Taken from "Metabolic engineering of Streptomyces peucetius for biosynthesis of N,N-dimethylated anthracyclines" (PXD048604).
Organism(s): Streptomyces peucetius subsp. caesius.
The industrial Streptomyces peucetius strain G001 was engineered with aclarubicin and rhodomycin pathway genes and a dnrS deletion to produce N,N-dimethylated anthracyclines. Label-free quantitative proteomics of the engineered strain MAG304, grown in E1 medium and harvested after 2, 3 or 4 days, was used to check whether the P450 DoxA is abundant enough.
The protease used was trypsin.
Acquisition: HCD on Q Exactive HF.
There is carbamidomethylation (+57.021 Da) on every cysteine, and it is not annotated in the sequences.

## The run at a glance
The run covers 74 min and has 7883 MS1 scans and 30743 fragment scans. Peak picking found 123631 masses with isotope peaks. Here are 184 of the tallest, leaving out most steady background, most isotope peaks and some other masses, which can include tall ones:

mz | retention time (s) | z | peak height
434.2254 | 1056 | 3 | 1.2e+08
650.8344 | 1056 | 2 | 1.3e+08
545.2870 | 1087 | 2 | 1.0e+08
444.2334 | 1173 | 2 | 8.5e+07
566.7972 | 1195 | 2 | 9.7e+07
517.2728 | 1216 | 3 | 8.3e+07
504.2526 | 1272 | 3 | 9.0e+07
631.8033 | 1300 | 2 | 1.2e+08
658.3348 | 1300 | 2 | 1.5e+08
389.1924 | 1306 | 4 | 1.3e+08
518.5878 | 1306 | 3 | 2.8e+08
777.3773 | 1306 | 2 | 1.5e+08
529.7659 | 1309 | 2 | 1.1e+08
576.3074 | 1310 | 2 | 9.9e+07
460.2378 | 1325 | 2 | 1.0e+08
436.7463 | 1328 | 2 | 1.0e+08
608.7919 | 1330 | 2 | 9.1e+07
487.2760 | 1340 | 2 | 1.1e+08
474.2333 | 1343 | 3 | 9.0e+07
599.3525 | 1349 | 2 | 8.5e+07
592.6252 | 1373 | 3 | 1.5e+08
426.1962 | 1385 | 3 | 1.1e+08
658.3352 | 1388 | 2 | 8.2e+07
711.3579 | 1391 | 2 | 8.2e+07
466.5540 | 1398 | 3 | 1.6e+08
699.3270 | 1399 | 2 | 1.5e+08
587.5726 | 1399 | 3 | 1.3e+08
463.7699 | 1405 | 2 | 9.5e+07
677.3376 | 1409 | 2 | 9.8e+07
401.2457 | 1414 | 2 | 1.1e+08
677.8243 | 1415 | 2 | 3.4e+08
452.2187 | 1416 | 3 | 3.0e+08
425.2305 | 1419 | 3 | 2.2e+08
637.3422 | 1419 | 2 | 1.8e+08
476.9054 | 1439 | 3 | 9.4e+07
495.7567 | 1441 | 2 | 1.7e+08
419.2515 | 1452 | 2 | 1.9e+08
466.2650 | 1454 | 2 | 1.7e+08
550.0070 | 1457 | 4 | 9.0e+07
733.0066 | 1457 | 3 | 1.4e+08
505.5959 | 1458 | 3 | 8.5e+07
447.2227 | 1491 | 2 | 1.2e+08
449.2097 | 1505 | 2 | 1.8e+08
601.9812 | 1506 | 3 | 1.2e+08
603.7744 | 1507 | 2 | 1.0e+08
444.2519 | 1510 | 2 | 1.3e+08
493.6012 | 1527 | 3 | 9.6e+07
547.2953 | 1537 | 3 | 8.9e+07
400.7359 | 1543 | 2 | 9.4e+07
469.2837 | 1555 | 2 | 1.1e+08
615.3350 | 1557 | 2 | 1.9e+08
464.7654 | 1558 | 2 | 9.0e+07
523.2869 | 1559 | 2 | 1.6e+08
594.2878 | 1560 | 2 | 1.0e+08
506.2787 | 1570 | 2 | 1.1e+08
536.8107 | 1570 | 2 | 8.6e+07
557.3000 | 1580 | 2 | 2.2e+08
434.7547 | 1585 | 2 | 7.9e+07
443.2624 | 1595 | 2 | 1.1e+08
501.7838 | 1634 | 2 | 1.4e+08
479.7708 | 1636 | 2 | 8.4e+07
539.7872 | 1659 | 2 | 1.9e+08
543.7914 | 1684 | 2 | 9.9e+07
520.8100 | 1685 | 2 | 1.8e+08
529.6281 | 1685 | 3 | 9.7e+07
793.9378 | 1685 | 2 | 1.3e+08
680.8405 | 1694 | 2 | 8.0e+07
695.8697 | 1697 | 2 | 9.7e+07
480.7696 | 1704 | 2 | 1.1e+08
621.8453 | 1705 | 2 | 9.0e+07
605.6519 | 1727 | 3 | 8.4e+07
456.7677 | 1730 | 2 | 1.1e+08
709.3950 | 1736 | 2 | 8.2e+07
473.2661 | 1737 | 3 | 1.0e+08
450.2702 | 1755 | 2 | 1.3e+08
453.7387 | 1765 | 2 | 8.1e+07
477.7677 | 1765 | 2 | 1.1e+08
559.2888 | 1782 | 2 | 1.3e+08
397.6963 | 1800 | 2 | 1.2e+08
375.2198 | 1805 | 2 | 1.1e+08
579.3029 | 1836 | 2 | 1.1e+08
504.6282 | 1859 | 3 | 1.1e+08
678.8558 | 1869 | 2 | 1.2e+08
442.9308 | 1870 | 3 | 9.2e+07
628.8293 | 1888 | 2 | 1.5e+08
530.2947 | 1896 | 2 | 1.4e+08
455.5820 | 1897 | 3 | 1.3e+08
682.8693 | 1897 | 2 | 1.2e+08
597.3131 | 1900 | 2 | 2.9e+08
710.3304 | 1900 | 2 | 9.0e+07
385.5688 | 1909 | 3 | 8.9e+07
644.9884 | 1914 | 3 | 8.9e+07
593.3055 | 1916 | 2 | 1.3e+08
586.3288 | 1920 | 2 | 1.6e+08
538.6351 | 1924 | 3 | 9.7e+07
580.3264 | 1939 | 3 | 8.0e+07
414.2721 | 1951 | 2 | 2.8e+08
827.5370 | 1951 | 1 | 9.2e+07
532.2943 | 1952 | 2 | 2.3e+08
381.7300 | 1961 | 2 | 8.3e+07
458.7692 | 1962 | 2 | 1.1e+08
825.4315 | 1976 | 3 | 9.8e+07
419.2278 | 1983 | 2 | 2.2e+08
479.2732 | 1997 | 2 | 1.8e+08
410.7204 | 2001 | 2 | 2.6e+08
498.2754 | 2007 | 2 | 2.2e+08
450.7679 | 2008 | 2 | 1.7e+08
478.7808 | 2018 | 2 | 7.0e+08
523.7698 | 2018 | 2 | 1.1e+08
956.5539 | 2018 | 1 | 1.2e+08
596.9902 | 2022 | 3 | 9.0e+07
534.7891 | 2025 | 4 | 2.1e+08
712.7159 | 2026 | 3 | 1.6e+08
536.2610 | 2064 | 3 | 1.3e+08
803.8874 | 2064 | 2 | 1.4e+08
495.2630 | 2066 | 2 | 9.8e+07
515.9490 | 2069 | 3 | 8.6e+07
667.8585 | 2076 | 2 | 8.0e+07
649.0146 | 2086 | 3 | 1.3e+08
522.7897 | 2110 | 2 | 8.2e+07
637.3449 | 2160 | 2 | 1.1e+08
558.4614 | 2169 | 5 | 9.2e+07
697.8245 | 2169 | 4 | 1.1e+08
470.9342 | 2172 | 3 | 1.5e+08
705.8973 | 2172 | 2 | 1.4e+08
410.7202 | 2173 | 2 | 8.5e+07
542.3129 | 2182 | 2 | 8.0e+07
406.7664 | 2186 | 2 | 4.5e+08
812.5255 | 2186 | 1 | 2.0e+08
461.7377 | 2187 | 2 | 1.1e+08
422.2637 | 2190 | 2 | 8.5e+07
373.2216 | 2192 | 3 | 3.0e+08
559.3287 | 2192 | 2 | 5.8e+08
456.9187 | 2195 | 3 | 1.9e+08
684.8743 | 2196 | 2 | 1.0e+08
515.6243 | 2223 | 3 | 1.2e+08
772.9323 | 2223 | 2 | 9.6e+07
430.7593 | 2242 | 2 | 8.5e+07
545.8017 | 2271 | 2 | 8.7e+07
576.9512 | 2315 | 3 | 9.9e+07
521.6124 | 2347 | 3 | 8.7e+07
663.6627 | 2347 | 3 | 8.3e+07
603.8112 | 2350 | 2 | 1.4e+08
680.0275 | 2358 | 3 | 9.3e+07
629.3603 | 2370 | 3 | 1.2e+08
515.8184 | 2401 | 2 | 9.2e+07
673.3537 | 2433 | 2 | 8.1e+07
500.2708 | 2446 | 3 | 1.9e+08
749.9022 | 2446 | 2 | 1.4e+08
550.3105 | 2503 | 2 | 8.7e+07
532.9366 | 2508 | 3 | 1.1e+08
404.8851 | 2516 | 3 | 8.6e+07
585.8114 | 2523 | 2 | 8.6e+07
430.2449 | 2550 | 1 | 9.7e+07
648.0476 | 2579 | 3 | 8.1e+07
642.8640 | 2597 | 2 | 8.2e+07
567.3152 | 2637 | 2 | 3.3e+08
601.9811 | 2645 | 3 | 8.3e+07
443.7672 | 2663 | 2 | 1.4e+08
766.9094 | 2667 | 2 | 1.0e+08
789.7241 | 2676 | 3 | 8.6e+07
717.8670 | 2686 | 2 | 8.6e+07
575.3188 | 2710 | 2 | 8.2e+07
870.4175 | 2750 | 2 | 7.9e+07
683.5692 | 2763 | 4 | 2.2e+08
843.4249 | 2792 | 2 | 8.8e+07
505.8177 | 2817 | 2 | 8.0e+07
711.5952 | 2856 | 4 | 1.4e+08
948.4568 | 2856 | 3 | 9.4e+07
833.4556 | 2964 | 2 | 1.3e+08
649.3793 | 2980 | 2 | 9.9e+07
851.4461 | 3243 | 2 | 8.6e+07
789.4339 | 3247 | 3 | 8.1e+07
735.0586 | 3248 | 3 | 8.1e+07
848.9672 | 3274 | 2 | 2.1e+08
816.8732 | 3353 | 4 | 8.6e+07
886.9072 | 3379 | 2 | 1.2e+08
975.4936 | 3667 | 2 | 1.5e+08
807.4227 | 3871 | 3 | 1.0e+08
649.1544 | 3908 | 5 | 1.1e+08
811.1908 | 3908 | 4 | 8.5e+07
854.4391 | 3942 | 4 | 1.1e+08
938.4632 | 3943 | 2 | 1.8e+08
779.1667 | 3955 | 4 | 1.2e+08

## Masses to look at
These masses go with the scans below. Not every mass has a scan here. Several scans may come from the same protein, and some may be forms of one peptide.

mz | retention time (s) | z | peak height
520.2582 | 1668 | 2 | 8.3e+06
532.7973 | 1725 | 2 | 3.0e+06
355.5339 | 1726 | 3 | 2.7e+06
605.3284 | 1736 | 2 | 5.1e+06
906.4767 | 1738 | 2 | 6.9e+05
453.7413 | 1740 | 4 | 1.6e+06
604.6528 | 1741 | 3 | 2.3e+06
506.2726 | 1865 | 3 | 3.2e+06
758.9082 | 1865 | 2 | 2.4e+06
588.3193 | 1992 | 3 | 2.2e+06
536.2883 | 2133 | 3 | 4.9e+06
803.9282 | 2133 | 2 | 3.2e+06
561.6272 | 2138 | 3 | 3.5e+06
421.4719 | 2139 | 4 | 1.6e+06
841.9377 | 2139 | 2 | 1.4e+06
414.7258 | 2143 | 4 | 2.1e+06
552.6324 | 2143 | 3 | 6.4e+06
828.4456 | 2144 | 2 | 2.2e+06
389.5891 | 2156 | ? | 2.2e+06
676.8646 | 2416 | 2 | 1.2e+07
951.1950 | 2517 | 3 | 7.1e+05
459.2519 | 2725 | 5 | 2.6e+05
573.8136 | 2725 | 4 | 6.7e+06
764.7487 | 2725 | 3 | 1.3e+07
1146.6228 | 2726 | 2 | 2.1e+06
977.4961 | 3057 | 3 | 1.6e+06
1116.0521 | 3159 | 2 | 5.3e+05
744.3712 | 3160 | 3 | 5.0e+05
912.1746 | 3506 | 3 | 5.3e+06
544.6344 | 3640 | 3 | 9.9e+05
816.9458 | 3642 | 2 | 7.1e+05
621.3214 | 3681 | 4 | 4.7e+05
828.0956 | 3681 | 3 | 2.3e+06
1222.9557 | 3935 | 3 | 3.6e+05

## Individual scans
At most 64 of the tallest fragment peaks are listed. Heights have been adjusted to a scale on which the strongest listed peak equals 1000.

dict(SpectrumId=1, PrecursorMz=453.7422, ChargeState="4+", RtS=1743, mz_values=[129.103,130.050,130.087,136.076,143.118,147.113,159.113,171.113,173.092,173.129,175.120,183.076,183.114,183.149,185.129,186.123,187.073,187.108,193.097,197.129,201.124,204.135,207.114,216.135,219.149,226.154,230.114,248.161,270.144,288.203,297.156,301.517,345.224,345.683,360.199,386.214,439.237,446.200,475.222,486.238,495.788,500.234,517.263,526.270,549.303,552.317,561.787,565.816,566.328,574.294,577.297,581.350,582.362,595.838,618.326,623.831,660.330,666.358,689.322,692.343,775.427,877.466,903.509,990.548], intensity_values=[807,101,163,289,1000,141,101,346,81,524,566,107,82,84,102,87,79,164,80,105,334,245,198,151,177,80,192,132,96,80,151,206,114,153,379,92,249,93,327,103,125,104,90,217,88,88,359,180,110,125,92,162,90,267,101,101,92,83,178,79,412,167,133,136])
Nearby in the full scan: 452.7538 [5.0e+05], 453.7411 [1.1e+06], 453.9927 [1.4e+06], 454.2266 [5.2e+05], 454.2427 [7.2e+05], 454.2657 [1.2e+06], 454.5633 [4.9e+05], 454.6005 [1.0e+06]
Peak assignments: 129.10 -> y(1)-H2O; 130.09 -> y(1)-NH3; 136.08 -> immonium Y; 147.11 -> y(1); 186.12 -> y(2)-H2O; 187.11 -> y(2)-NH3; 204.14 -> y(2); 207.11 -> a(2); 439.24 -> y(8)++; 446.20 -> b(4)-H2O; 517.26 -> y(10)-H2O++; 526.27 -> y(10)++; 549.30 -> a(5); 561.79 -> y(11)++; 577.30 -> b(5); 618.33 -> y(12)++; 666.36 -> y(13)-NH3++; 877.47 -> y(8)
Match: YATQLLASSPERGPHGK (confidence 90%)

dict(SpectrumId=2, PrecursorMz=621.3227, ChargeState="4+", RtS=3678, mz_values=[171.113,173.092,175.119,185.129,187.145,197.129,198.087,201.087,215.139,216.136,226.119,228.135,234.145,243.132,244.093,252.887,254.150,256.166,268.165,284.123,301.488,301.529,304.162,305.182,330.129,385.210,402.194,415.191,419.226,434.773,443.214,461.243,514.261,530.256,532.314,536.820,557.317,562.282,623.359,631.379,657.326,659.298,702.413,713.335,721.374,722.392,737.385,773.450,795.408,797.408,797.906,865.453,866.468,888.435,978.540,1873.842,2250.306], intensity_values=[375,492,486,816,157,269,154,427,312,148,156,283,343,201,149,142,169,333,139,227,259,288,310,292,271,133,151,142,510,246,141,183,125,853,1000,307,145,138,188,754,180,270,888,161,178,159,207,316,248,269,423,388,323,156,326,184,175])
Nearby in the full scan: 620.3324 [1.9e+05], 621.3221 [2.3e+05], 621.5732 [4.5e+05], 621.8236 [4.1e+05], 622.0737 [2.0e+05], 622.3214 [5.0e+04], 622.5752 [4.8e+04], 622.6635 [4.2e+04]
Peak assignments: 185.13 -> b(2); 216.14 -> y(2)-H2O; 234.15 -> y(2); 244.09 -> int(GAD); 256.17 -> b(3); 305.18 -> y(3); 330.13 -> int(AEE); 385.21 -> b(4); 402.19 -> y(4)-NH3; 419.23 -> y(4); 443.21 -> int(LAEE); 532.31 -> y(5); 631.38 -> y(6); 702.41 -> y(7); 773.45 -> y(8)
Match: ALAEELTTLVHGADQCAAVINASK (confidence 90%)
Protein: Tyrosine--tRNA ligase (tyrS, A0ABY6I6N4)

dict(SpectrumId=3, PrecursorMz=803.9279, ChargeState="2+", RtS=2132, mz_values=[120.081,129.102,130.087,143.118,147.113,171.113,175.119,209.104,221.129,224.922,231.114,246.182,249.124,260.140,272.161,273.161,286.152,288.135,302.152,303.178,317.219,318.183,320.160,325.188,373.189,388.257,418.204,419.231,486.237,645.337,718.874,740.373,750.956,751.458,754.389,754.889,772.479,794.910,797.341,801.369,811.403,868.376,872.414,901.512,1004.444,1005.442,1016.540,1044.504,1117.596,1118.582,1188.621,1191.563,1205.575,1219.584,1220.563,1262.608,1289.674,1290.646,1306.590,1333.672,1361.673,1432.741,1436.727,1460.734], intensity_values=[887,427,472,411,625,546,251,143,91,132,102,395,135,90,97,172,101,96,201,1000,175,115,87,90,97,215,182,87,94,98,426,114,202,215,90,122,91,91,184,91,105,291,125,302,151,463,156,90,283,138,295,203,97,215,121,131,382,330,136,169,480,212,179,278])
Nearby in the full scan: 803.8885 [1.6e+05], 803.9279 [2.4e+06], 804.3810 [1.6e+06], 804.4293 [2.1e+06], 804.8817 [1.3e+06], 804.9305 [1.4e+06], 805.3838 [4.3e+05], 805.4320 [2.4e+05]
Peak assignments: 120.08 -> immonium F; 129.10 -> y(1)-H2O; 130.09 -> y(1)-NH3; 143.12 -> a(2); 147.11 -> y(1); 171.11 -> b(2); 221.13 -> int(FT-CO); 231.11 -> int(FT-H2O); 246.18 -> y(2); 249.12 -> int(FT); 286.15 -> int(ER); 302.15 -> int(AFT-H2O); 317.22 -> y(3); 318.18 -> b(3); 320.16 -> int(AFT); 388.26 -> y(4); 419.23 -> b(4); 645.34 -> y(12)++; 718.87 -> y(13)++; 754.39 -> y(14)++; 754.89 -> y(14)++ isotope; 772.48 -> y(7); 794.91 -> p-H2O++; 901.51 -> y(8); 1016.54 -> y(9); 1117.60 -> y(10); 1188.62 -> y(11); 1219.58 -> b(11); 1289.67 -> y(12); 1290.65 -> b(12); 1333.67 -> a(13); 1361.67 -> b(13); 1432.74 -> a(14); 1436.73 -> y(13); 1460.73 -> b(14)
Match: VAFTATDERVEAAVK (confidence 99%)
Protein: Succinyldiaminopimelate transaminase (dapC, A0ABY6IBH6)

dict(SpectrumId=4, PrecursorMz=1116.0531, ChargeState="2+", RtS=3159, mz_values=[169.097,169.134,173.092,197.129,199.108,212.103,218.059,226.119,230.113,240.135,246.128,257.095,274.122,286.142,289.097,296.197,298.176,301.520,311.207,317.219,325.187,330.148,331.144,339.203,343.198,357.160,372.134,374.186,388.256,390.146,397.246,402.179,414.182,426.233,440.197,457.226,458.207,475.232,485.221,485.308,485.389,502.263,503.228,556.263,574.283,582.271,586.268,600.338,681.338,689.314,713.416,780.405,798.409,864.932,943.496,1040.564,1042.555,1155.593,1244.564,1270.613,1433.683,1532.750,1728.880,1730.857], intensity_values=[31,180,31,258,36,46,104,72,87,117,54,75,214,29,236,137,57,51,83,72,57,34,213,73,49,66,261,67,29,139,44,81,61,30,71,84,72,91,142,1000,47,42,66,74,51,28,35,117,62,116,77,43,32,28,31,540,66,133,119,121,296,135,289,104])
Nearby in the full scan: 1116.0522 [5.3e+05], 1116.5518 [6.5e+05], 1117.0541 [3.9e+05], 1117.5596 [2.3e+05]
Peak assignments: 169.10 -> int(PA); 169.13 -> int(PV-CO); 173.09 -> int(AT); 197.13 -> int(PV); 199.11 -> int(TP); 212.10 -> int(GAT-H2O); 218.06 -> int(CG); 226.12 -> int(PAG); 230.11 -> int(GAT); 246.13 -> a(2); 274.12 -> b(2); 289.10 -> int(CGA); 296.20 -> int(PVV); 298.18 -> int(TPV); 317.22 -> y(3); 331.14 -> b(3); 339.20 -> int(PAGL); 374.19 -> a(4); 388.26 -> y(4); 390.15 -> int(CGAT); 397.25 -> int(TPVV); 402.18 -> b(4); 475.23 -> a(5); 485.22 -> b(5)-H2O; 485.31 -> y(5); 503.23 -> b(5); 556.26 -> int(PTELD); 582.27 -> b(6)-H2O; 600.34 -> y(6); 681.34 -> b(7)-H2O; 689.31 -> int(PVVYDD); 713.42 -> y(7); 780.41 -> b(8)-H2O; 798.41 -> b(8); 864.93 -> y(16)++; 943.50 -> y(9); 1040.56 -> y(10); 1155.59 -> y(11); 1270.61 -> y(12); 1433.68 -> y(13); 1532.75 -> y(14); 1728.88 -> y(16)
Match: LCGATPVVYDDPTELDPAGLK (confidence 99%)
Protein: Succinyldiaminopimelate transaminase (dapC, A0ABY6IBH6)

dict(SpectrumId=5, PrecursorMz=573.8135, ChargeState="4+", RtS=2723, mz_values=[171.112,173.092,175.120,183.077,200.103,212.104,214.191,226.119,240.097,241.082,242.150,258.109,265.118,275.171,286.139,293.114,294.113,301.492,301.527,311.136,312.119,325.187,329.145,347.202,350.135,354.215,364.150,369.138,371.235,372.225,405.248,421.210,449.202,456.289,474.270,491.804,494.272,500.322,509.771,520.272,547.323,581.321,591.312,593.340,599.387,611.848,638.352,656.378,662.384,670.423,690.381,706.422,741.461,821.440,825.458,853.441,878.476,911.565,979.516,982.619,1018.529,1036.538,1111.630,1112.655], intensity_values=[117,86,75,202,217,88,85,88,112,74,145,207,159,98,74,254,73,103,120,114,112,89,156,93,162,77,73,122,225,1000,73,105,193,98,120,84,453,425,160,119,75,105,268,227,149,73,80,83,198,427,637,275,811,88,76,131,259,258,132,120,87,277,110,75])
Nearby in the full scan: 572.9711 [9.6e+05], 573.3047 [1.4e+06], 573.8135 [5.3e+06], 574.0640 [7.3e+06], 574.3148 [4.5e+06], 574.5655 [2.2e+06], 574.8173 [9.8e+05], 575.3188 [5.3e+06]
Peak assignments: 171.11 -> int(AV); 200.10 -> int(AQ); 214.19 -> a(2); 226.12 -> int(PGA); 240.10 -> int(QE-H2O); 242.15 -> y(5)-NH3++; 258.11 -> int(QE); 265.12 -> int(YE-CO); 275.17 -> y(3); 286.14 -> int(DAV); 293.11 -> int(YE); 311.14 -> int(EAQ-H2O); 329.15 -> int(EAQ); 350.14 -> int(YDA); 354.22 -> y(4)-H2O; 364.15 -> int(YEA); 371.24 -> y(8)++; 372.23 -> y(4); 405.25 -> b(3); 449.20 -> int(YDAV); 456.29 -> y(10)++; 491.80 -> y(11)++; 500.32 -> y(5); 520.27 -> b(4); 547.32 -> y(12)-H2O++; 591.31 -> b(5); 599.39 -> y(6); 611.85 -> y(13)-NH3++; 662.38 -> a(6); 670.42 -> y(7); 690.38 -> b(6); 741.46 -> y(8); 853.44 -> b(7); 878.48 -> y(18)-NH3++; 911.57 -> y(10); 982.62 -> y(11); 1111.63 -> y(12)
Match: KIYDAVYEAQEAGIAAVKPGAK (confidence 99%)

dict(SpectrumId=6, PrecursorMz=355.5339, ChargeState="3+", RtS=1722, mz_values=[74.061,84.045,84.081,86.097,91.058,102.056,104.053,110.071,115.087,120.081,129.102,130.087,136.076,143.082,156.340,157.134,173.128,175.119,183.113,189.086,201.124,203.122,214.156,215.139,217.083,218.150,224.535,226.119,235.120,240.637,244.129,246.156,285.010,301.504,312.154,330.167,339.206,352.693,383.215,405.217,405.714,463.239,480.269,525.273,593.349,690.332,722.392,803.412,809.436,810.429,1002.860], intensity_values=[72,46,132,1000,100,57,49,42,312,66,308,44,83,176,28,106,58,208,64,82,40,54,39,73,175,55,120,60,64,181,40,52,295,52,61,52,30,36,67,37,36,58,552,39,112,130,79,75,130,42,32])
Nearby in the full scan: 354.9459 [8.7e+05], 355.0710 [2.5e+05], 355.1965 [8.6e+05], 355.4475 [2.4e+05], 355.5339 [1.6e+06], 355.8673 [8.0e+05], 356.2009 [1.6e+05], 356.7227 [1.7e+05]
Peak assignments: 84.05 -> immonium E-H2O; 86.10 -> immonium L/I; 102.06 -> immonium E; 110.07 -> immonium H; 115.09 -> a(2); 143.08 -> b(2); 173.13 -> int(LS-CO); 175.12 -> y(1); 183.11 -> int(LS-H2O); 189.09 -> int(SE-CO); 201.12 -> int(LS); 217.08 -> int(SE); 235.12 -> int(PH); 240.64 -> y(4)++; 246.16 -> y(2); 312.15 -> int(LSE-H2O); 330.17 -> int(LSE); 352.69 -> y(6)-H2O++; 383.22 -> y(3); 405.22 -> y(7)++; 463.24 -> y(4)-NH3; 480.27 -> y(4); 593.35 -> y(5); 722.39 -> y(6); 809.44 -> y(7)
Match: AALSELPHAR (confidence 99%)
Protein: Tyrosine--tRNA ligase (tyrS, A0ABY6I6N4)

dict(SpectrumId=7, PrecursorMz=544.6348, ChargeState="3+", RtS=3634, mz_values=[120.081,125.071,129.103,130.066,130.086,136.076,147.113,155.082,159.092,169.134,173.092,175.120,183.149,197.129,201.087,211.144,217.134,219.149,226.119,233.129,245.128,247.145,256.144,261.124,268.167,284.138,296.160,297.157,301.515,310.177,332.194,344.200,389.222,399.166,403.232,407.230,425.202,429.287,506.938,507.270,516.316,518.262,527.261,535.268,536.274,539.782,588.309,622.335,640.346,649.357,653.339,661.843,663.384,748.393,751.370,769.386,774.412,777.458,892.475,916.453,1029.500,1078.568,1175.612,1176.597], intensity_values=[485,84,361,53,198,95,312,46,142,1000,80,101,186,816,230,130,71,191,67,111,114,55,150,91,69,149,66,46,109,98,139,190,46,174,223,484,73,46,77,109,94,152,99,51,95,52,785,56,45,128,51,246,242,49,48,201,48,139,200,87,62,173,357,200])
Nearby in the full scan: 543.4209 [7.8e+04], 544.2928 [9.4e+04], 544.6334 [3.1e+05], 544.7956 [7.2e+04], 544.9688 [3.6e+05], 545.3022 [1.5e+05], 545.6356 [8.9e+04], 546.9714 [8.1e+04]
Peak assignments: 120.08 -> immonium F; 129.10 -> y(1)-H2O; 130.09 -> y(1)-NH3; 136.08 -> immonium Y; 147.11 -> y(1); 159.09 -> immonium W; 169.13 -> int(PV-CO); 183.15 -> a(2); 197.13 -> int(PV); 211.14 -> b(2); 217.13 -> int(FP-CO); 219.15 -> int(VF-CO); 233.13 -> int(PY-CO); 245.13 -> int(FP); 247.15 -> int(VF); 256.14 -> int(PW-CO); 261.12 -> int(PY); 284.14 -> int(PW); 310.18 -> y(2); 344.20 -> int(PVF); 399.17 -> int(PWD); 407.23 -> y(3); 506.94 -> y(12)+++; 507.27 -> y(12)+++ isotope; 518.26 -> y(4)-H2O; 527.26 -> int(PWDK); 536.27 -> y(4); 539.78 -> y(8)++; 588.31 -> y(9)++; 640.35 -> int(PWDKL); 649.36 -> y(5); 661.84 -> y(10)++; 769.39 -> int(PWDKLE); 777.46 -> y(6); 892.48 -> y(7); 1078.57 -> y(8); 1175.61 -> y(9)
Match: LPVFPWDKLEPYK (confidence 99%)
Protein: Succinyldiaminopimelate transaminase (dapC, A0ABY6IBH6)

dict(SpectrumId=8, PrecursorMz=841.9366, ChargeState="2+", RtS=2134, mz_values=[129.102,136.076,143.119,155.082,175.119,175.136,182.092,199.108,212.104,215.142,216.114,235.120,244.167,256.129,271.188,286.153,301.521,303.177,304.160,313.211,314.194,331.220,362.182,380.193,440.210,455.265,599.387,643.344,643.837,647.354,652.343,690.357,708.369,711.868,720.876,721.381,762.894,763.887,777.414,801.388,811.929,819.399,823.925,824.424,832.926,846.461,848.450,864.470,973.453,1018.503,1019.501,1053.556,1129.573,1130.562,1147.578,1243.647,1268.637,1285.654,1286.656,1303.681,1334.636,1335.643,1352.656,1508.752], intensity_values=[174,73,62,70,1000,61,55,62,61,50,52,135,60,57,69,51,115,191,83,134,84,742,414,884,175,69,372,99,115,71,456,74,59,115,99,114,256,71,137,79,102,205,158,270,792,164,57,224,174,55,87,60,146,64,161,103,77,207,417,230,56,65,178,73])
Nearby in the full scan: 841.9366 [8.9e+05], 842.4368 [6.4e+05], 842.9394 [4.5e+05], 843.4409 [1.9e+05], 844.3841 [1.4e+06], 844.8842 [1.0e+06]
Peak assignments: 136.08 -> immonium Y; 155.08 -> int(PG); 175.12 -> y(1); 215.14 -> a(2); 235.12 -> int(HP); 313.21 -> y(2)-H2O; 314.19 -> y(2)-NH3; 331.22 -> y(2); 362.18 -> b(3)-H2O; 380.19 -> b(3); 643.34 -> y(12)-H2O++; 643.84 -> y(12)-NH3++; 647.35 -> b(6); 652.34 -> y(12)++; 711.87 -> y(13)-H2O++; 720.88 -> y(13)++; 721.38 -> y(13)++ isotope; 777.41 -> y(14)++; 801.39 -> b(8)-H2O; 819.40 -> b(8); 832.93 -> p-H2O++; 846.46 -> y(7)-H2O; 864.47 -> y(7); 1018.50 -> y(9)-H2O; 1019.50 -> y(9)-NH3; 1285.65 -> y(12)-H2O; 1286.66 -> y(12)-NH3; 1303.68 -> y(12); 1334.64 -> b(13)-H2O; 1335.64 -> b(13)-H2O isotope; 1352.66 -> b(13); 1508.75 -> b(14)
Match: ELHPGIGDYALADRR (confidence 99%)

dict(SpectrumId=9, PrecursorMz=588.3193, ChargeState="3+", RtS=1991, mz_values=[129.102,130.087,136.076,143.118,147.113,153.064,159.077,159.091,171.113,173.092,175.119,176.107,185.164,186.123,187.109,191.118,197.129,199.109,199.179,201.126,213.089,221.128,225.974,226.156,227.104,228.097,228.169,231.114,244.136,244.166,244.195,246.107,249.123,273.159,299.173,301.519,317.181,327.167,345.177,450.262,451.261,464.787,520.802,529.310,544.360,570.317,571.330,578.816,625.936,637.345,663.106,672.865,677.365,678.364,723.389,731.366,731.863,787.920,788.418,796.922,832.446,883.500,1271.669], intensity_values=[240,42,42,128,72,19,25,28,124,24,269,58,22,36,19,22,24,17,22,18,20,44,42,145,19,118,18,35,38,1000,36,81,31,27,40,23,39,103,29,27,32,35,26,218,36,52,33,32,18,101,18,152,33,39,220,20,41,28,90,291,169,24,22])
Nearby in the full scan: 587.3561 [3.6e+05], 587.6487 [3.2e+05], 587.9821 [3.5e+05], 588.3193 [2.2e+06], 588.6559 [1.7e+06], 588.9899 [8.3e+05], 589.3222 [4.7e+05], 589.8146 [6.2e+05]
Relative to scan 3, this peptide measures about 156.09 Da heavier. Recurring here: scan 3's b(2). Shifted by that mass, divided by the ion's charge: scan 3's y(4) to 544.36 (y(5) here), y(12)++ to 723.39 (y(13)++ here), y(13)++ to 796.92 (y(14)++ here), y(14)++ to 832.45 (y(15)++ here).
Peak assignments: 143.12 -> a(2); 171.11 -> b(2); 175.12 -> y(1); 464.79 -> y(8)++; 520.80 -> y(9)-NH3++; 529.31 -> y(9)++; 544.36 -> y(5); 637.35 -> y(11)++; 672.87 -> y(12)++; 723.39 -> y(13)++; 787.92 -> y(14)-H2O++; 788.42 -> y(14)-NH3++; 796.92 -> y(14)++; 832.45 -> y(15)++
Match: VAFTATDERVEAAVKR (confidence 99%)
Protein: Succinyldiaminopimelate transaminase (dapC, A0ABY6IBH6)

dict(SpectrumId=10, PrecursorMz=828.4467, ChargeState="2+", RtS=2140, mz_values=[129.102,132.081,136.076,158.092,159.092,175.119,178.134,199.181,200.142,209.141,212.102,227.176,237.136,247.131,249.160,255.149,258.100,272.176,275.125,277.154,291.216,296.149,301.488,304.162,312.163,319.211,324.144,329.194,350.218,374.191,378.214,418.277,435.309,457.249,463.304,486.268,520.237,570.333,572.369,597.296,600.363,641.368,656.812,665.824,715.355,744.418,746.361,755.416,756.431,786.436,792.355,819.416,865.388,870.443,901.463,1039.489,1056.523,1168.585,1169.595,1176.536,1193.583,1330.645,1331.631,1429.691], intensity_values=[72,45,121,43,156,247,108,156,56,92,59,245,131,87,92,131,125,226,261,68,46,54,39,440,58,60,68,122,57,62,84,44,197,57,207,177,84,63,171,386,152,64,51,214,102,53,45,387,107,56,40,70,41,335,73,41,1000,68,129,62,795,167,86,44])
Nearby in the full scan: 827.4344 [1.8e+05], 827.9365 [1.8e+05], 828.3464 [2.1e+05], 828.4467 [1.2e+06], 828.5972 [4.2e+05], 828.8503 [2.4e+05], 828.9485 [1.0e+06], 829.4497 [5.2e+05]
Peak assignments: 158.09 -> y(1)-NH3; 159.09 -> immonium W; 175.12 -> y(1); 199.18 -> a(2); 209.14 -> int(VH-CO); 227.18 -> b(2); 237.14 -> int(VH); 247.13 -> int(HH-CO); 255.15 -> y(2)-NH3; 272.18 -> y(2); 275.13 -> int(HH); 296.15 -> int(HW-CO); 312.16 -> y(3)-NH3; 324.14 -> int(HW); 329.19 -> y(3); 350.22 -> int(LVH); 374.19 -> int(VHH); 378.21 -> y(7)++; 435.31 -> a(4); 457.25 -> y(4); 463.30 -> b(4); 570.33 -> y(5); 572.37 -> a(5); 597.30 -> y(10)++; 600.36 -> b(5); 641.37 -> y(6); 656.81 -> y(11)-H2O++; 665.82 -> y(11)++; 715.36 -> y(12)++; 755.42 -> y(7); 786.44 -> b(6); 870.44 -> y(8); 901.46 -> b(7); 1039.49 -> y(9)-NH3; 1056.52 -> y(9); 1193.58 -> y(10); 1330.65 -> y(11); 1429.69 -> y(12)
Match: LLVHHWDNALQGPR (confidence 99%)
Protein: FAD-dependent oxidoreductase (OGH68_09220, A0ABY6I7D4)

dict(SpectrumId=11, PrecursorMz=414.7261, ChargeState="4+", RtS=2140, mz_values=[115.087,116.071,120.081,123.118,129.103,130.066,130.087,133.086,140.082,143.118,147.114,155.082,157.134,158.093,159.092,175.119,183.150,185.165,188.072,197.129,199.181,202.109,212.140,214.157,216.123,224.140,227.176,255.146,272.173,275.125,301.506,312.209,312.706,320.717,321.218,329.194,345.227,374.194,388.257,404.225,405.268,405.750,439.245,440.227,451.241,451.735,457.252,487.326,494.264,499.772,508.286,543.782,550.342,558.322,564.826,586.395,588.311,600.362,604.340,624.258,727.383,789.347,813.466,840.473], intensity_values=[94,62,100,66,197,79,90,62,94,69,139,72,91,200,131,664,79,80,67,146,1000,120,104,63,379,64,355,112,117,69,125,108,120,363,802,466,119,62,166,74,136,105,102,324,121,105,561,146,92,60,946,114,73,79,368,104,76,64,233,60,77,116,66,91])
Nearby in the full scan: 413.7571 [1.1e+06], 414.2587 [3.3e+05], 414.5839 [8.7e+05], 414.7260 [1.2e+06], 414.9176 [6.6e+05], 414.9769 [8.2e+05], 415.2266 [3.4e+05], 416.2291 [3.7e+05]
Same neutral mass as scan 10, at another charge and at about the same time. Recurring here: that scan's b(2), b(5), y(1), y(2), y(3) and y(4).
Peak assignments: 158.09 -> y(1)-NH3; 159.09 -> immonium W; 175.12 -> y(1); 199.18 -> a(2); 227.18 -> b(2); 255.15 -> y(2)-NH3; 272.17 -> y(2); 329.19 -> y(3); 374.19 -> int(VHH); 439.25 -> y(4)-H2O; 440.23 -> y(4)-NH3; 451.24 -> b(7)++; 457.25 -> y(4); 543.78 -> b(9)++; 600.36 -> b(5)
Match: LLVHHWDNALQGPR (confidence 99%)
Protein: FAD-dependent oxidoreductase (OGH68_09220, A0ABY6I7D4)

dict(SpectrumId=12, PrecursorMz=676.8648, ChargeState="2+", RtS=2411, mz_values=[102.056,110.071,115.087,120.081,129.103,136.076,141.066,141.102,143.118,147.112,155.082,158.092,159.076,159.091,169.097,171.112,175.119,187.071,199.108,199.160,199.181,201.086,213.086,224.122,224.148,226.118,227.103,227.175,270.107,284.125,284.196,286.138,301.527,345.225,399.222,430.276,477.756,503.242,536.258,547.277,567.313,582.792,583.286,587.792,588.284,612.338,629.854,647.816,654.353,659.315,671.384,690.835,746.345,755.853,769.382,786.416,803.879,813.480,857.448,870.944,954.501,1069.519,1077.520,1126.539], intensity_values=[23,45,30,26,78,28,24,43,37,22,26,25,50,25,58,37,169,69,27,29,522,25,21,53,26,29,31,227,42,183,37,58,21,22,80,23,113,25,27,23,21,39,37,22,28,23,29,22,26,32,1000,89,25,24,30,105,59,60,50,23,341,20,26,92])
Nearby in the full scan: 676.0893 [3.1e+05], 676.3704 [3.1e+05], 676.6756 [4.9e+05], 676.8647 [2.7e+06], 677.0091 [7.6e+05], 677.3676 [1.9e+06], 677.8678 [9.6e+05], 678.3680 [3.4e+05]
Peak assignments: 141.10 -> int(PA-CO); 143.12 -> int(LG-CO); 155.08 -> int(PG); 158.09 -> y(1)-NH3; 159.08 -> int(AD-CO); 169.10 -> int(PA); 171.11 -> int(LG); 175.12 -> y(1); 187.07 -> int(AD); 199.18 -> a(2); 213.09 -> int(DP); 227.18 -> b(2); 270.11 -> int(GDP); 284.13 -> int(DPA); 284.20 -> b(3); 286.14 -> int(LGD); 399.22 -> b(4); 430.28 -> y(4); 477.76 -> y(10)++; 567.31 -> b(6); 654.35 -> y(7)-NH3; 671.38 -> y(7); 769.38 -> y(8)-NH3; 786.42 -> y(8); 857.45 -> y(9); 954.50 -> y(10); 1069.52 -> y(11); 1126.54 -> y(12)
Match: LLGDPADPGSLAAR (confidence 99%)

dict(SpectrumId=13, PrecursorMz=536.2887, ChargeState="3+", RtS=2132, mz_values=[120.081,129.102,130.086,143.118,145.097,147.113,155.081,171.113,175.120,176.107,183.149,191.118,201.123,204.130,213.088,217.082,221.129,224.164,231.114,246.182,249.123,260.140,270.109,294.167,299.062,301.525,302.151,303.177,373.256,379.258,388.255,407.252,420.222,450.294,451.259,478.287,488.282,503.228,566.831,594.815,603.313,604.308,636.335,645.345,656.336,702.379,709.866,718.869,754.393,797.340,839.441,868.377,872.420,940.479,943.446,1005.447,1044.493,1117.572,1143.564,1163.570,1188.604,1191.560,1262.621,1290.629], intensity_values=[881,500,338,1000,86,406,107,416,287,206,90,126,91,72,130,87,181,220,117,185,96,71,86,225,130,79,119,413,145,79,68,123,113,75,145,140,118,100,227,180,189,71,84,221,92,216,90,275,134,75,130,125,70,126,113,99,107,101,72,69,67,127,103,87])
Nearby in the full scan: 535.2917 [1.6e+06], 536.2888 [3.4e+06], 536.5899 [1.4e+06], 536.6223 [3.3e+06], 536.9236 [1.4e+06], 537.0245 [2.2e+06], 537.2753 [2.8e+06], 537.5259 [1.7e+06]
The same neutral mass as scan 3, at another charge and at about the same time. Shared peaks include scan 3's y(1), y(2), y(4), y(10), y(11), y(12)++, y(13)++ and y(14)++.
Peak assignments: 120.08 -> immonium F; 129.10 -> y(1)-H2O; 130.09 -> y(1)-NH3; 143.12 -> a(2); 147.11 -> y(1); 171.11 -> b(2); 217.08 -> int(TD); 221.13 -> int(FT-CO); 231.11 -> int(FT-H2O); 246.18 -> y(2); 249.12 -> int(FT); 388.26 -> y(4); 451.26 -> y(8)++; 594.82 -> y(11)++; 636.34 -> y(12)-H2O++; 645.35 -> y(12)++; 709.87 -> y(13)-H2O++; 718.87 -> y(13)++; 754.39 -> y(14)++; 1117.57 -> y(10); 1188.60 -> y(11); 1290.63 -> b(12)
Match: VAFTATDERVEAAVK (confidence 99%)
Protein: Succinyldiaminopimelate transaminase (dapC, A0ABY6IBH6)

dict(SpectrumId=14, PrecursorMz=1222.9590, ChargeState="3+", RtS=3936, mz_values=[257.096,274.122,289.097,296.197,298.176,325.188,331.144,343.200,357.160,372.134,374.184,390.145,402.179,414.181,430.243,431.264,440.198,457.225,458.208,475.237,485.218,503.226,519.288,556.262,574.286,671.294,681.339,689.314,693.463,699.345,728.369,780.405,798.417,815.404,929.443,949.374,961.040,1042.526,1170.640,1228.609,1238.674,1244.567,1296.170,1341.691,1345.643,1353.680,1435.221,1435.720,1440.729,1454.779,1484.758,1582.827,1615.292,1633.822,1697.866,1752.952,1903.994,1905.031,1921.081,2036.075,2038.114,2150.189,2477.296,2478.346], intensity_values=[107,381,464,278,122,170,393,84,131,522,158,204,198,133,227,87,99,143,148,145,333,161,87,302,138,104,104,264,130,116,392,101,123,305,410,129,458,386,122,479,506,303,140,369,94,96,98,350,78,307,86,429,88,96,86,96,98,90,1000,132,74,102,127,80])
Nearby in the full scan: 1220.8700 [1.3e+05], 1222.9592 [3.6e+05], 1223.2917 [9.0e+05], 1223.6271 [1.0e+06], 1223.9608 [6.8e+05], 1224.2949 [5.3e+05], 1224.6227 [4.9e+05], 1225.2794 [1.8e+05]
Compared with scan 4, this peptide measures about 1435.76 Da heavier. Shared peaks include scan 4's b(2), b(3), b(4), b(5) and b(8). Moved by the same mass, divided by the ion's charge: that scan's y(3) to 1752.95 (y(16) here), y(5) to 1921.08 (y(18) here), y(6) to 2036.08 (y(19) here), y(16)++ to 1582.83 (y(29)++ here).
Peak assignments: 274.12 -> b(2); 289.10 -> int(CGA); 296.20 -> int(PVV); 298.18 -> int(TPV); 331.14 -> b(3); 374.18 -> a(4); 390.15 -> int(CGAT); 402.18 -> b(4); 430.24 -> y(4); 475.24 -> a(5); 485.22 -> b(5)-H2O; 503.23 -> b(5); 556.26 -> int(PTELD); 574.29 -> int(PVVYD); 681.34 -> b(7)-H2O; 689.31 -> int(PVVYDD); 699.35 -> b(7); 728.37 -> y(7); 780.41 -> b(8)-H2O; 798.42 -> b(8); 815.40 -> y(8); 929.44 -> y(9); 961.04 -> y(18)++; 1042.53 -> y(10); 1228.61 -> y(11); 1238.67 -> y(23)++; 1296.17 -> y(24)++; 1341.69 -> y(12); 1353.68 -> y(25)++; 1435.22 -> y(26)++; 1454.78 -> y(13); 1484.76 -> y(27)++; 1582.83 -> y(29)++; 1752.95 -> y(16); 1921.08 -> y(18); 2036.08 -> y(19)
Match: LCGATPVVYDDPTELDPAGLKLLWLNSPSNPTGR (confidence 99%)
Protein: Succinyldiaminopimelate transaminase (dapC, A0ABY6IBH6)

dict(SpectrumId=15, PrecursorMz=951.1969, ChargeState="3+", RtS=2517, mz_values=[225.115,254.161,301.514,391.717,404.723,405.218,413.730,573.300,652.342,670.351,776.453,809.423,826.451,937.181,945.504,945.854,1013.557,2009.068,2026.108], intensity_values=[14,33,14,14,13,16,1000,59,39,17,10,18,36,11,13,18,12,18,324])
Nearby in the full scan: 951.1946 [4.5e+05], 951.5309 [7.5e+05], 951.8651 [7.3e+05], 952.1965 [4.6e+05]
Peak assignments: 254.16 -> int(RP); 404.72 -> y(7)-H2O++; 405.22 -> y(7)-NH3++; 413.73 -> y(7)++; 573.30 -> y(5); 652.34 -> int(PRPTAE); 776.45 -> b(7); 809.42 -> y(7)-NH3; 826.45 -> y(7); 945.50 -> p-NH3+++; 1013.56 -> b(21)++; 2009.07 -> b(21)-NH3; 2026.11 -> b(21)
Match: LQLAGHRPLALVGGATGQIGDPRPTAER (confidence 60%)
Protein: Tyrosine--tRNA ligase (tyrS, A0ABY6I6N4), if the peptide is right

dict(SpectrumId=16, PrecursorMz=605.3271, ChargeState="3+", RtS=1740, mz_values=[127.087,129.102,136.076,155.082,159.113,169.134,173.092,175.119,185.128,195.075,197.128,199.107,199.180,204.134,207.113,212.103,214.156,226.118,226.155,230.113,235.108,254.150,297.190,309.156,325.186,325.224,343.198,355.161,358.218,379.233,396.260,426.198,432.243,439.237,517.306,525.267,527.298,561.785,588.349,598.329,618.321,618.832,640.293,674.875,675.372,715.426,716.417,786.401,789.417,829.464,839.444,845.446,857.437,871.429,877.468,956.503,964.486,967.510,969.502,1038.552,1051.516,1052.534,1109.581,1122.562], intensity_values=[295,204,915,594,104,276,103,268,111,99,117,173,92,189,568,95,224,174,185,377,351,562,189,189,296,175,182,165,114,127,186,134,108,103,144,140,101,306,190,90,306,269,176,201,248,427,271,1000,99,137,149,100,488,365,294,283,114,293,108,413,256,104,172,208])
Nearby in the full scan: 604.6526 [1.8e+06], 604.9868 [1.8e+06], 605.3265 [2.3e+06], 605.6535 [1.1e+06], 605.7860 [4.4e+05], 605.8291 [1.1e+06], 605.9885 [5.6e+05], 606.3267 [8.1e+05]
Peak assignments: 129.10 -> y(1)-H2O; 136.08 -> immonium Y; 204.13 -> y(2); 207.11 -> a(2); 235.11 -> b(2); 325.19 -> int(TQL-H2O); 343.20 -> int(TQL); 439.24 -> y(8)++; 561.79 -> y(11)++; 618.32 -> y(12)++; 674.88 -> y(13)++; 675.37 -> y(13)++ isotope; 789.42 -> y(15)++; 877.47 -> y(8); 964.49 -> y(9); 1051.52 -> y(10); 1122.56 -> y(11)
Match: YATQLLASSPERGPHGK at M+2 (confidence 90%)

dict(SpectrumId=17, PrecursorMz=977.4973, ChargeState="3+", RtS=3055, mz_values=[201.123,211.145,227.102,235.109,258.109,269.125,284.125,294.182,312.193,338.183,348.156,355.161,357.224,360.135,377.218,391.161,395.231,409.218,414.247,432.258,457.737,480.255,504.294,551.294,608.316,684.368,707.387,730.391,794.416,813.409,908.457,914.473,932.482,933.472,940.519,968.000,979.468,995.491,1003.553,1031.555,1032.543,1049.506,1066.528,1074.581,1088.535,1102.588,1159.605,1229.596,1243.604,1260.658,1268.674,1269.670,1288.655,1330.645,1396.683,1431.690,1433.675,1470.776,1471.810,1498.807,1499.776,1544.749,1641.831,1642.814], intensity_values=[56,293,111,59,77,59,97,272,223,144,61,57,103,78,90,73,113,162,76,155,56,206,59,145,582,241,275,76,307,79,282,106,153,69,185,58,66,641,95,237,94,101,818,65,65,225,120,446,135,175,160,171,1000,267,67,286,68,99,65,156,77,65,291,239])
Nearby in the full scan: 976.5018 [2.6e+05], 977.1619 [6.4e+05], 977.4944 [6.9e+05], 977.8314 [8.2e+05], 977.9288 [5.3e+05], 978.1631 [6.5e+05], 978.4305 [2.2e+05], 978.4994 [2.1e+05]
Peak assignments: no assignments
Match: none found

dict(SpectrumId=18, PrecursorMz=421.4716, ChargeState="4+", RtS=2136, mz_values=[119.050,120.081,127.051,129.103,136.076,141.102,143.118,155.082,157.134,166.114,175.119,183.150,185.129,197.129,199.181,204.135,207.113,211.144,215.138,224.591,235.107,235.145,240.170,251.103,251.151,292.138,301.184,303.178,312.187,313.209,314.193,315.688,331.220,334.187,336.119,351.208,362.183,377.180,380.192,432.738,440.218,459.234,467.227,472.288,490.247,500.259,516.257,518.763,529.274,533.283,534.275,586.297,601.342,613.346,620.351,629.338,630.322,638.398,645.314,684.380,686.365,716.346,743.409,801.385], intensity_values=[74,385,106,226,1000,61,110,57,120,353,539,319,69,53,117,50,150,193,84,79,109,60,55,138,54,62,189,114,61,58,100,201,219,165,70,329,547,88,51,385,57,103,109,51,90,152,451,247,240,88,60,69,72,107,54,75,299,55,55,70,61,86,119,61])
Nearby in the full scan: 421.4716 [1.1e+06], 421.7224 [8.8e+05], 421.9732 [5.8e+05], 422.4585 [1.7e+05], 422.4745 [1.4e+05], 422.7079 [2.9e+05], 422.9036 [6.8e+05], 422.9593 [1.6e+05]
The same neutral mass as scan 8, at another charge and at about the same time. The peaks in common include scan 8's b(3), y(1) and y(2).
Peak assignments: 136.08 -> immonium Y; 155.08 -> int(PG); 157.13 -> int(AL-CO); 166.11 -> y(2)++; 175.12 -> y(1); 185.13 -> int(AL); 207.11 -> int(YA-CO); 215.14 -> a(2); 235.11 -> int(YA); 251.15 -> int(LH); 313.21 -> y(2)-H2O; 314.19 -> y(2)-NH3; 315.69 -> y(5)++; 331.22 -> y(2); 336.12 -> int(GDY); 351.21 -> y(6)++; 362.18 -> b(3)-H2O; 380.19 -> b(3); 432.74 -> y(7)++; 459.23 -> b(4)-H2O; 490.25 -> y(8)++; 500.26 -> y(4)-NH3; 516.26 -> b(5)-H2O; 518.76 -> y(9)++; 613.35 -> y(5)-NH3; 629.34 -> b(6)-H2O; 684.38 -> y(6)-NH3; 686.37 -> b(7)-H2O; 801.39 -> b(8)-H2O
Match: ELHPGIGDYALADRR (confidence 99%)

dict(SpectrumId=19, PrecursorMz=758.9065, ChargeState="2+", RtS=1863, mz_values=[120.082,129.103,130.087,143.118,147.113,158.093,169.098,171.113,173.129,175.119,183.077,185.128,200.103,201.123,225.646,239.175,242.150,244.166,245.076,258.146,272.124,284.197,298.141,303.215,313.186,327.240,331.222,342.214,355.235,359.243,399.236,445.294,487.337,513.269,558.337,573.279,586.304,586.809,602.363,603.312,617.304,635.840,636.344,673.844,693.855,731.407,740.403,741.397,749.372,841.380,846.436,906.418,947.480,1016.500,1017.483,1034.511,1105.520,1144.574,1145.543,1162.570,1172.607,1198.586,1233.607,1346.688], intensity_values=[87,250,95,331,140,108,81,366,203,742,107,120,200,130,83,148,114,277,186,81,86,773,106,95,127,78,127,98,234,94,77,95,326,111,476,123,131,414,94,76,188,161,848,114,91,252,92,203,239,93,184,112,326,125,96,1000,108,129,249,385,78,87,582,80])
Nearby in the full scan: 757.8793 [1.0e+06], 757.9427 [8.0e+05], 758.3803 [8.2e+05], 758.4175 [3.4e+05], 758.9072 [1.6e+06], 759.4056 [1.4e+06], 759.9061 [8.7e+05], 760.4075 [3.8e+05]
Peak assignments: 129.10 -> y(1)-H2O; 130.09 -> y(1)-NH3; 143.12 -> a(2); 147.11 -> y(1); 171.11 -> b(2); 185.13 -> int(IA); 200.10 -> int(AQ); 245.08 -> int(DE); 284.20 -> b(3); 303.22 -> y(2); 313.19 -> int(IAQ); 327.24 -> a(4); 355.24 -> b(4); 487.34 -> y(4); 573.28 -> y(10)-NH3++; 602.36 -> y(5); 617.30 -> y(11)++; 673.84 -> y(12)++; 731.41 -> y(6); 846.44 -> y(7); 947.48 -> y(8); 1016.50 -> y(9)-H2O; 1017.48 -> y(9)-NH3; 1034.51 -> y(9); 1145.54 -> y(10)-NH3; 1162.57 -> y(10); 1233.61 -> y(11); 1346.69 -> y(12)
Match: GLIAQSTDEDALRK (confidence 99%)
Protein: Tyrosine--tRNA ligase (tyrS, A0ABY6I6N4)

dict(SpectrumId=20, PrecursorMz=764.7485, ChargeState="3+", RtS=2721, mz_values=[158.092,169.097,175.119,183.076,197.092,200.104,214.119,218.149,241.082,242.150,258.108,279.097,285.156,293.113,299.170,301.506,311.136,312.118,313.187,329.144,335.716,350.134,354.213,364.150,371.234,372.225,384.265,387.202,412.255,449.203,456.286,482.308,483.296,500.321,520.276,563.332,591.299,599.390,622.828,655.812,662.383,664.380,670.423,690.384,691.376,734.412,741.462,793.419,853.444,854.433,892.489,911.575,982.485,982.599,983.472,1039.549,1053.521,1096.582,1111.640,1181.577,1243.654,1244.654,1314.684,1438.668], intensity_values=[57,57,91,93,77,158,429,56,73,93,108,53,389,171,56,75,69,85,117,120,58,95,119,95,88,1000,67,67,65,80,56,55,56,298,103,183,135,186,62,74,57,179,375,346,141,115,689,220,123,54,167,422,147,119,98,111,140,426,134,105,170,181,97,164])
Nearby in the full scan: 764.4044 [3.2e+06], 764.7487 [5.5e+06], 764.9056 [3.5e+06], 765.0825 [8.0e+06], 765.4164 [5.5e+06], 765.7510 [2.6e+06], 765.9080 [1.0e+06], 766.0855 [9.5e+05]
The same neutral mass as scan 5, in a different charge state and at about the same time. Recurring here: that scan's y(6), y(7), y(8), y(8)++, y(10), y(10)++, y(11) and y(12).
Peak assignments: 200.10 -> int(AQ); 218.15 -> y(2); 242.15 -> y(5)-NH3++; 258.11 -> int(QE); 279.10 -> int(YD); 293.11 -> int(YE); 311.14 -> int(EAQ-H2O); 313.19 -> int(AGIA); 329.14 -> int(EAQ); 335.72 -> y(7)++; 350.13 -> int(YDA); 354.21 -> y(4)-H2O; 364.15 -> int(YEA); 371.23 -> y(8)++; 372.23 -> y(4); 449.20 -> int(YDAV); 456.29 -> y(10)++; 483.30 -> y(5)-NH3; 500.32 -> y(5); 520.28 -> b(4); 591.30 -> b(10)++; 599.39 -> y(6); 655.81 -> b(11)++; 662.38 -> a(6); 670.42 -> y(7); 690.38 -> b(6); 741.46 -> y(8); 793.42 -> y(16)-NH3++; 853.44 -> b(7); 911.58 -> y(10); 982.49 -> b(8); 982.60 -> y(11); 1053.52 -> b(9); 1111.64 -> y(12); 1181.58 -> b(10); 1438.67 -> b(13)
Match: KIYDAVYEAQEAGIAAVKPGAK (confidence 99%)

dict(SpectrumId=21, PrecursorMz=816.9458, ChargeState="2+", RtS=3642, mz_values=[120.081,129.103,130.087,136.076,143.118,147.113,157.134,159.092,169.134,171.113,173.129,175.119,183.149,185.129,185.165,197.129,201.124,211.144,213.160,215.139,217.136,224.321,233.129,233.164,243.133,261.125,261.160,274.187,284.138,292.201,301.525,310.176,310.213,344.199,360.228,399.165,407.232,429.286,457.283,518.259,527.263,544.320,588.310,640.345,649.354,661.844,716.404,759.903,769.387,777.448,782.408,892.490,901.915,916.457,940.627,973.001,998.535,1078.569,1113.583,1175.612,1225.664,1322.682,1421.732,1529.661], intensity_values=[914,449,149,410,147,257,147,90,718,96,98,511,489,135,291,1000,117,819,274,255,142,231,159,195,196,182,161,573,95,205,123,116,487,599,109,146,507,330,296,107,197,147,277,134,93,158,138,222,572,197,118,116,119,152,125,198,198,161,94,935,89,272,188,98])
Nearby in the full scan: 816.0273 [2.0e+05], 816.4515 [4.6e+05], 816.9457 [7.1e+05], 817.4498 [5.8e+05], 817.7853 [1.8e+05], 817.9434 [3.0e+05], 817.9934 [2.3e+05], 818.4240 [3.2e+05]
Peak assignments: 120.08 -> immonium F; 129.10 -> y(1)-H2O; 130.09 -> y(1)-NH3; 136.08 -> immonium Y; 147.11 -> y(1); 159.09 -> immonium W; 169.13 -> int(PV-CO); 183.15 -> a(2); 197.13 -> int(PV); 211.14 -> b(2); 215.14 -> int(LE-CO); 233.13 -> int(PY-CO); 243.13 -> int(LE); 261.13 -> int(PY); 284.14 -> int(PW); 292.20 -> b(3)-H2O; 310.18 -> y(2); 310.21 -> b(3); 344.20 -> int(PVF); 399.17 -> int(PWD); 407.23 -> y(3); 429.29 -> a(4); 457.28 -> b(4); 518.26 -> y(4)-H2O; 527.26 -> int(PWDK); 588.31 -> y(9)++; 640.35 -> int(PWDKL); 649.35 -> y(5); 661.84 -> y(10)++; 759.90 -> y(12)++; 769.39 -> int(PWDKLE); 777.45 -> y(6); 1078.57 -> y(8); 1175.61 -> y(9); 1225.66 -> b(10); 1322.68 -> y(10)
Match: LPVFPWDKLEPYK at M+1 (confidence 99%)
Protein: Succinyldiaminopimelate transaminase (dapC, A0ABY6IBH6)

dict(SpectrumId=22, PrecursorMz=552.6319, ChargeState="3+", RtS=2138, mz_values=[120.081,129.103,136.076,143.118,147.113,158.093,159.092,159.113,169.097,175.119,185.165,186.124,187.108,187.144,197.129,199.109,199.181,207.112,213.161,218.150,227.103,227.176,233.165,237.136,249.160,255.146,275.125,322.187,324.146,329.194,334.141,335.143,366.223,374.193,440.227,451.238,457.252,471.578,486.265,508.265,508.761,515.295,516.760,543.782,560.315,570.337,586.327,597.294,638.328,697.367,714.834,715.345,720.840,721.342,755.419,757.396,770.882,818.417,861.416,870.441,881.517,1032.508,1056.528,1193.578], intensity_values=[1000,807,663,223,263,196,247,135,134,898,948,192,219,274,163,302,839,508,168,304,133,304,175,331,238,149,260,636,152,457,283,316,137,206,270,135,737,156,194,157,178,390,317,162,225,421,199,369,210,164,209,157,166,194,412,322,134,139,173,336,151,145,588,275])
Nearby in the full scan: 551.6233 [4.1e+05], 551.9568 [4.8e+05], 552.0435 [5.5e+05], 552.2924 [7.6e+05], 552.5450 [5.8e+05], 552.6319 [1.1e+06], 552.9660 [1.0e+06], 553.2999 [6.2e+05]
Same neutral mass as scan 11, at another charge and at about the same time. The peaks in common include scan 11's b(2), b(7)++, b(9)++, y(1), y(3) and y(4).
Peak assignments: 158.09 -> y(1)-NH3; 159.09 -> immonium W; 175.12 -> y(1); 199.18 -> a(2); 227.18 -> b(2); 255.15 -> y(2)-NH3; 329.19 -> y(3); 374.19 -> int(VHH); 440.23 -> y(4)-NH3; 451.24 -> b(7)++; 457.25 -> y(4); 508.27 -> b(8)++; 543.78 -> b(9)++; 570.34 -> y(5); 597.29 -> y(10)++; 755.42 -> y(7); 870.44 -> y(8); 1056.53 -> y(9); 1193.58 -> y(10)
Match: LLVHHWDNALQGPR (confidence 99%)
Protein: FAD-dependent oxidoreductase (OGH68_09220, A0ABY6I7D4)

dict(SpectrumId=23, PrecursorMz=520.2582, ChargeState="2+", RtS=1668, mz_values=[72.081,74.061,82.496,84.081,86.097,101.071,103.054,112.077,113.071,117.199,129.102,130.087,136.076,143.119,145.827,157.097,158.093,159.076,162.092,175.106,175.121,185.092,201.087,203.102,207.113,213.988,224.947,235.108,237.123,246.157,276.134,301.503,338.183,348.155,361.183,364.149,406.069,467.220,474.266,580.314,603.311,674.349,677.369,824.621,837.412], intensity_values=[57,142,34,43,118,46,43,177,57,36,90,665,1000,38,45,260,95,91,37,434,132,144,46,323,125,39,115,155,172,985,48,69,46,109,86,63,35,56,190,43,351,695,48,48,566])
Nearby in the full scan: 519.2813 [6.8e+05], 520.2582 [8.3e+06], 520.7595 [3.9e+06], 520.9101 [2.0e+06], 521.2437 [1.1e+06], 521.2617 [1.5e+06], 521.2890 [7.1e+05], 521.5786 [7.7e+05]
Peak assignments: 74.06 -> a(1); 86.10 -> immonium L/I; 136.08 -> immonium Y; 158.09 -> y(1)-NH3; 175.11 -> a(2); 175.12 -> y(1); 185.09 -> b(2)-H2O; 201.09 -> int(AE); 203.10 -> b(2); 207.11 -> int(YA-CO); 235.11 -> int(YA); 246.16 -> y(2); 348.16 -> b(3)-H2O; 361.18 -> y(3); 364.15 -> int(YAE); 474.27 -> y(4); 603.31 -> y(5); 674.35 -> y(6); 837.41 -> y(7)
Match: TTYAELDAR (confidence 99%)

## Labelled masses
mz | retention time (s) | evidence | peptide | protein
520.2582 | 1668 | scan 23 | TTYAELDAR | -
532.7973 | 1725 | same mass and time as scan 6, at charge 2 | AALSELPHAR | tyrS
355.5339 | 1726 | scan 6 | AALSELPHAR | tyrS
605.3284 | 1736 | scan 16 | YATQLLASSPERGPHGK at M+2 | -
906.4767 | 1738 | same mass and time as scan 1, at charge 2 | YATQLLASSPERGPHGK | -
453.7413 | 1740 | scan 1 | YATQLLASSPERGPHGK | -
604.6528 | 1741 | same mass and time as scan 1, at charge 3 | YATQLLASSPERGPHGK | -
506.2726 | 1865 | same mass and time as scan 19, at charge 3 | GLIAQSTDEDALRK | tyrS
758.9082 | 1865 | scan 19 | GLIAQSTDEDALRK | tyrS
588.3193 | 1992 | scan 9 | VAFTATDERVEAAVKR | dapC
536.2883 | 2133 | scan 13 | VAFTATDERVEAAVK | dapC
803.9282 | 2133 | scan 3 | VAFTATDERVEAAVK | dapC
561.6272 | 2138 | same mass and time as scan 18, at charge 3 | ELHPGIGDYALADRR | -
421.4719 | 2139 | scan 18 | ELHPGIGDYALADRR | -
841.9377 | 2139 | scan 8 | ELHPGIGDYALADRR | -
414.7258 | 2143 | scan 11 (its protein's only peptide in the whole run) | LLVHHWDNALQGPR | FAD-dependent oxidoreductase (A0ABY6I7D4) (rests on one peptide)
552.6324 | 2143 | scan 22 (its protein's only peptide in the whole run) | LLVHHWDNALQGPR | FAD-dependent oxidoreductase (A0ABY6I7D4) (rests on one peptide)
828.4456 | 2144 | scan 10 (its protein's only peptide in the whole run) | LLVHHWDNALQGPR | FAD-dependent oxidoreductase (A0ABY6I7D4) (rests on one peptide)
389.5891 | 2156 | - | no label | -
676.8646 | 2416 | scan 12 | LLGDPADPGSLAAR | -
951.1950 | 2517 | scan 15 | LQLAGHRPLALVGGATGQIGDPRPTAER (uncertain) | tyrS, if the peptide is right
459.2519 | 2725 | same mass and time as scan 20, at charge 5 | KIYDAVYEAQEAGIAAVKPGAK | -
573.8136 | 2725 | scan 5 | KIYDAVYEAQEAGIAAVKPGAK | -
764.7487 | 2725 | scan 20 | KIYDAVYEAQEAGIAAVKPGAK | -
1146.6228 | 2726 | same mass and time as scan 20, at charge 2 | KIYDAVYEAQEAGIAAVKPGAK | -
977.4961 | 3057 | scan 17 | no label | -
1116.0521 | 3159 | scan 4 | LCGATPVVYDDPTELDPAGLK | dapC
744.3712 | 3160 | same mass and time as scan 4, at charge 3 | LCGATPVVYDDPTELDPAGLK | dapC
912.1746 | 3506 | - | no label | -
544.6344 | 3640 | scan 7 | LPVFPWDKLEPYK | dapC
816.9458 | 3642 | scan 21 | LPVFPWDKLEPYK at M+1 | dapC
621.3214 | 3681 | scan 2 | ALAEELTTLVHGADQCAAVINASK | tyrS
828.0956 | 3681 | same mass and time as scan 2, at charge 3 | ALAEELTTLVHGADQCAAVINASK | tyrS
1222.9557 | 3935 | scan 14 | LCGATPVVYDDPTELDPAGLKLLWLNSPSNPTGR | dapC

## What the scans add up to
- Scans 2, 6 and 19: 3 peptides of Tyrosine--tRNA ligase (tyrS, A0ABY6I6N4). These scans cover residues 12-25, 298-321 and 339-348 of its 422 residues. Scan 15 may belong here too.
- Scans 3, 4, 7, 9, 13, 14 and 21: 5 peptides of Succinyldiaminopimelate transaminase (dapC, A0ABY6IBH6). These scans cover residues 8-20, 131-164 and 347-362 of its 368 residues.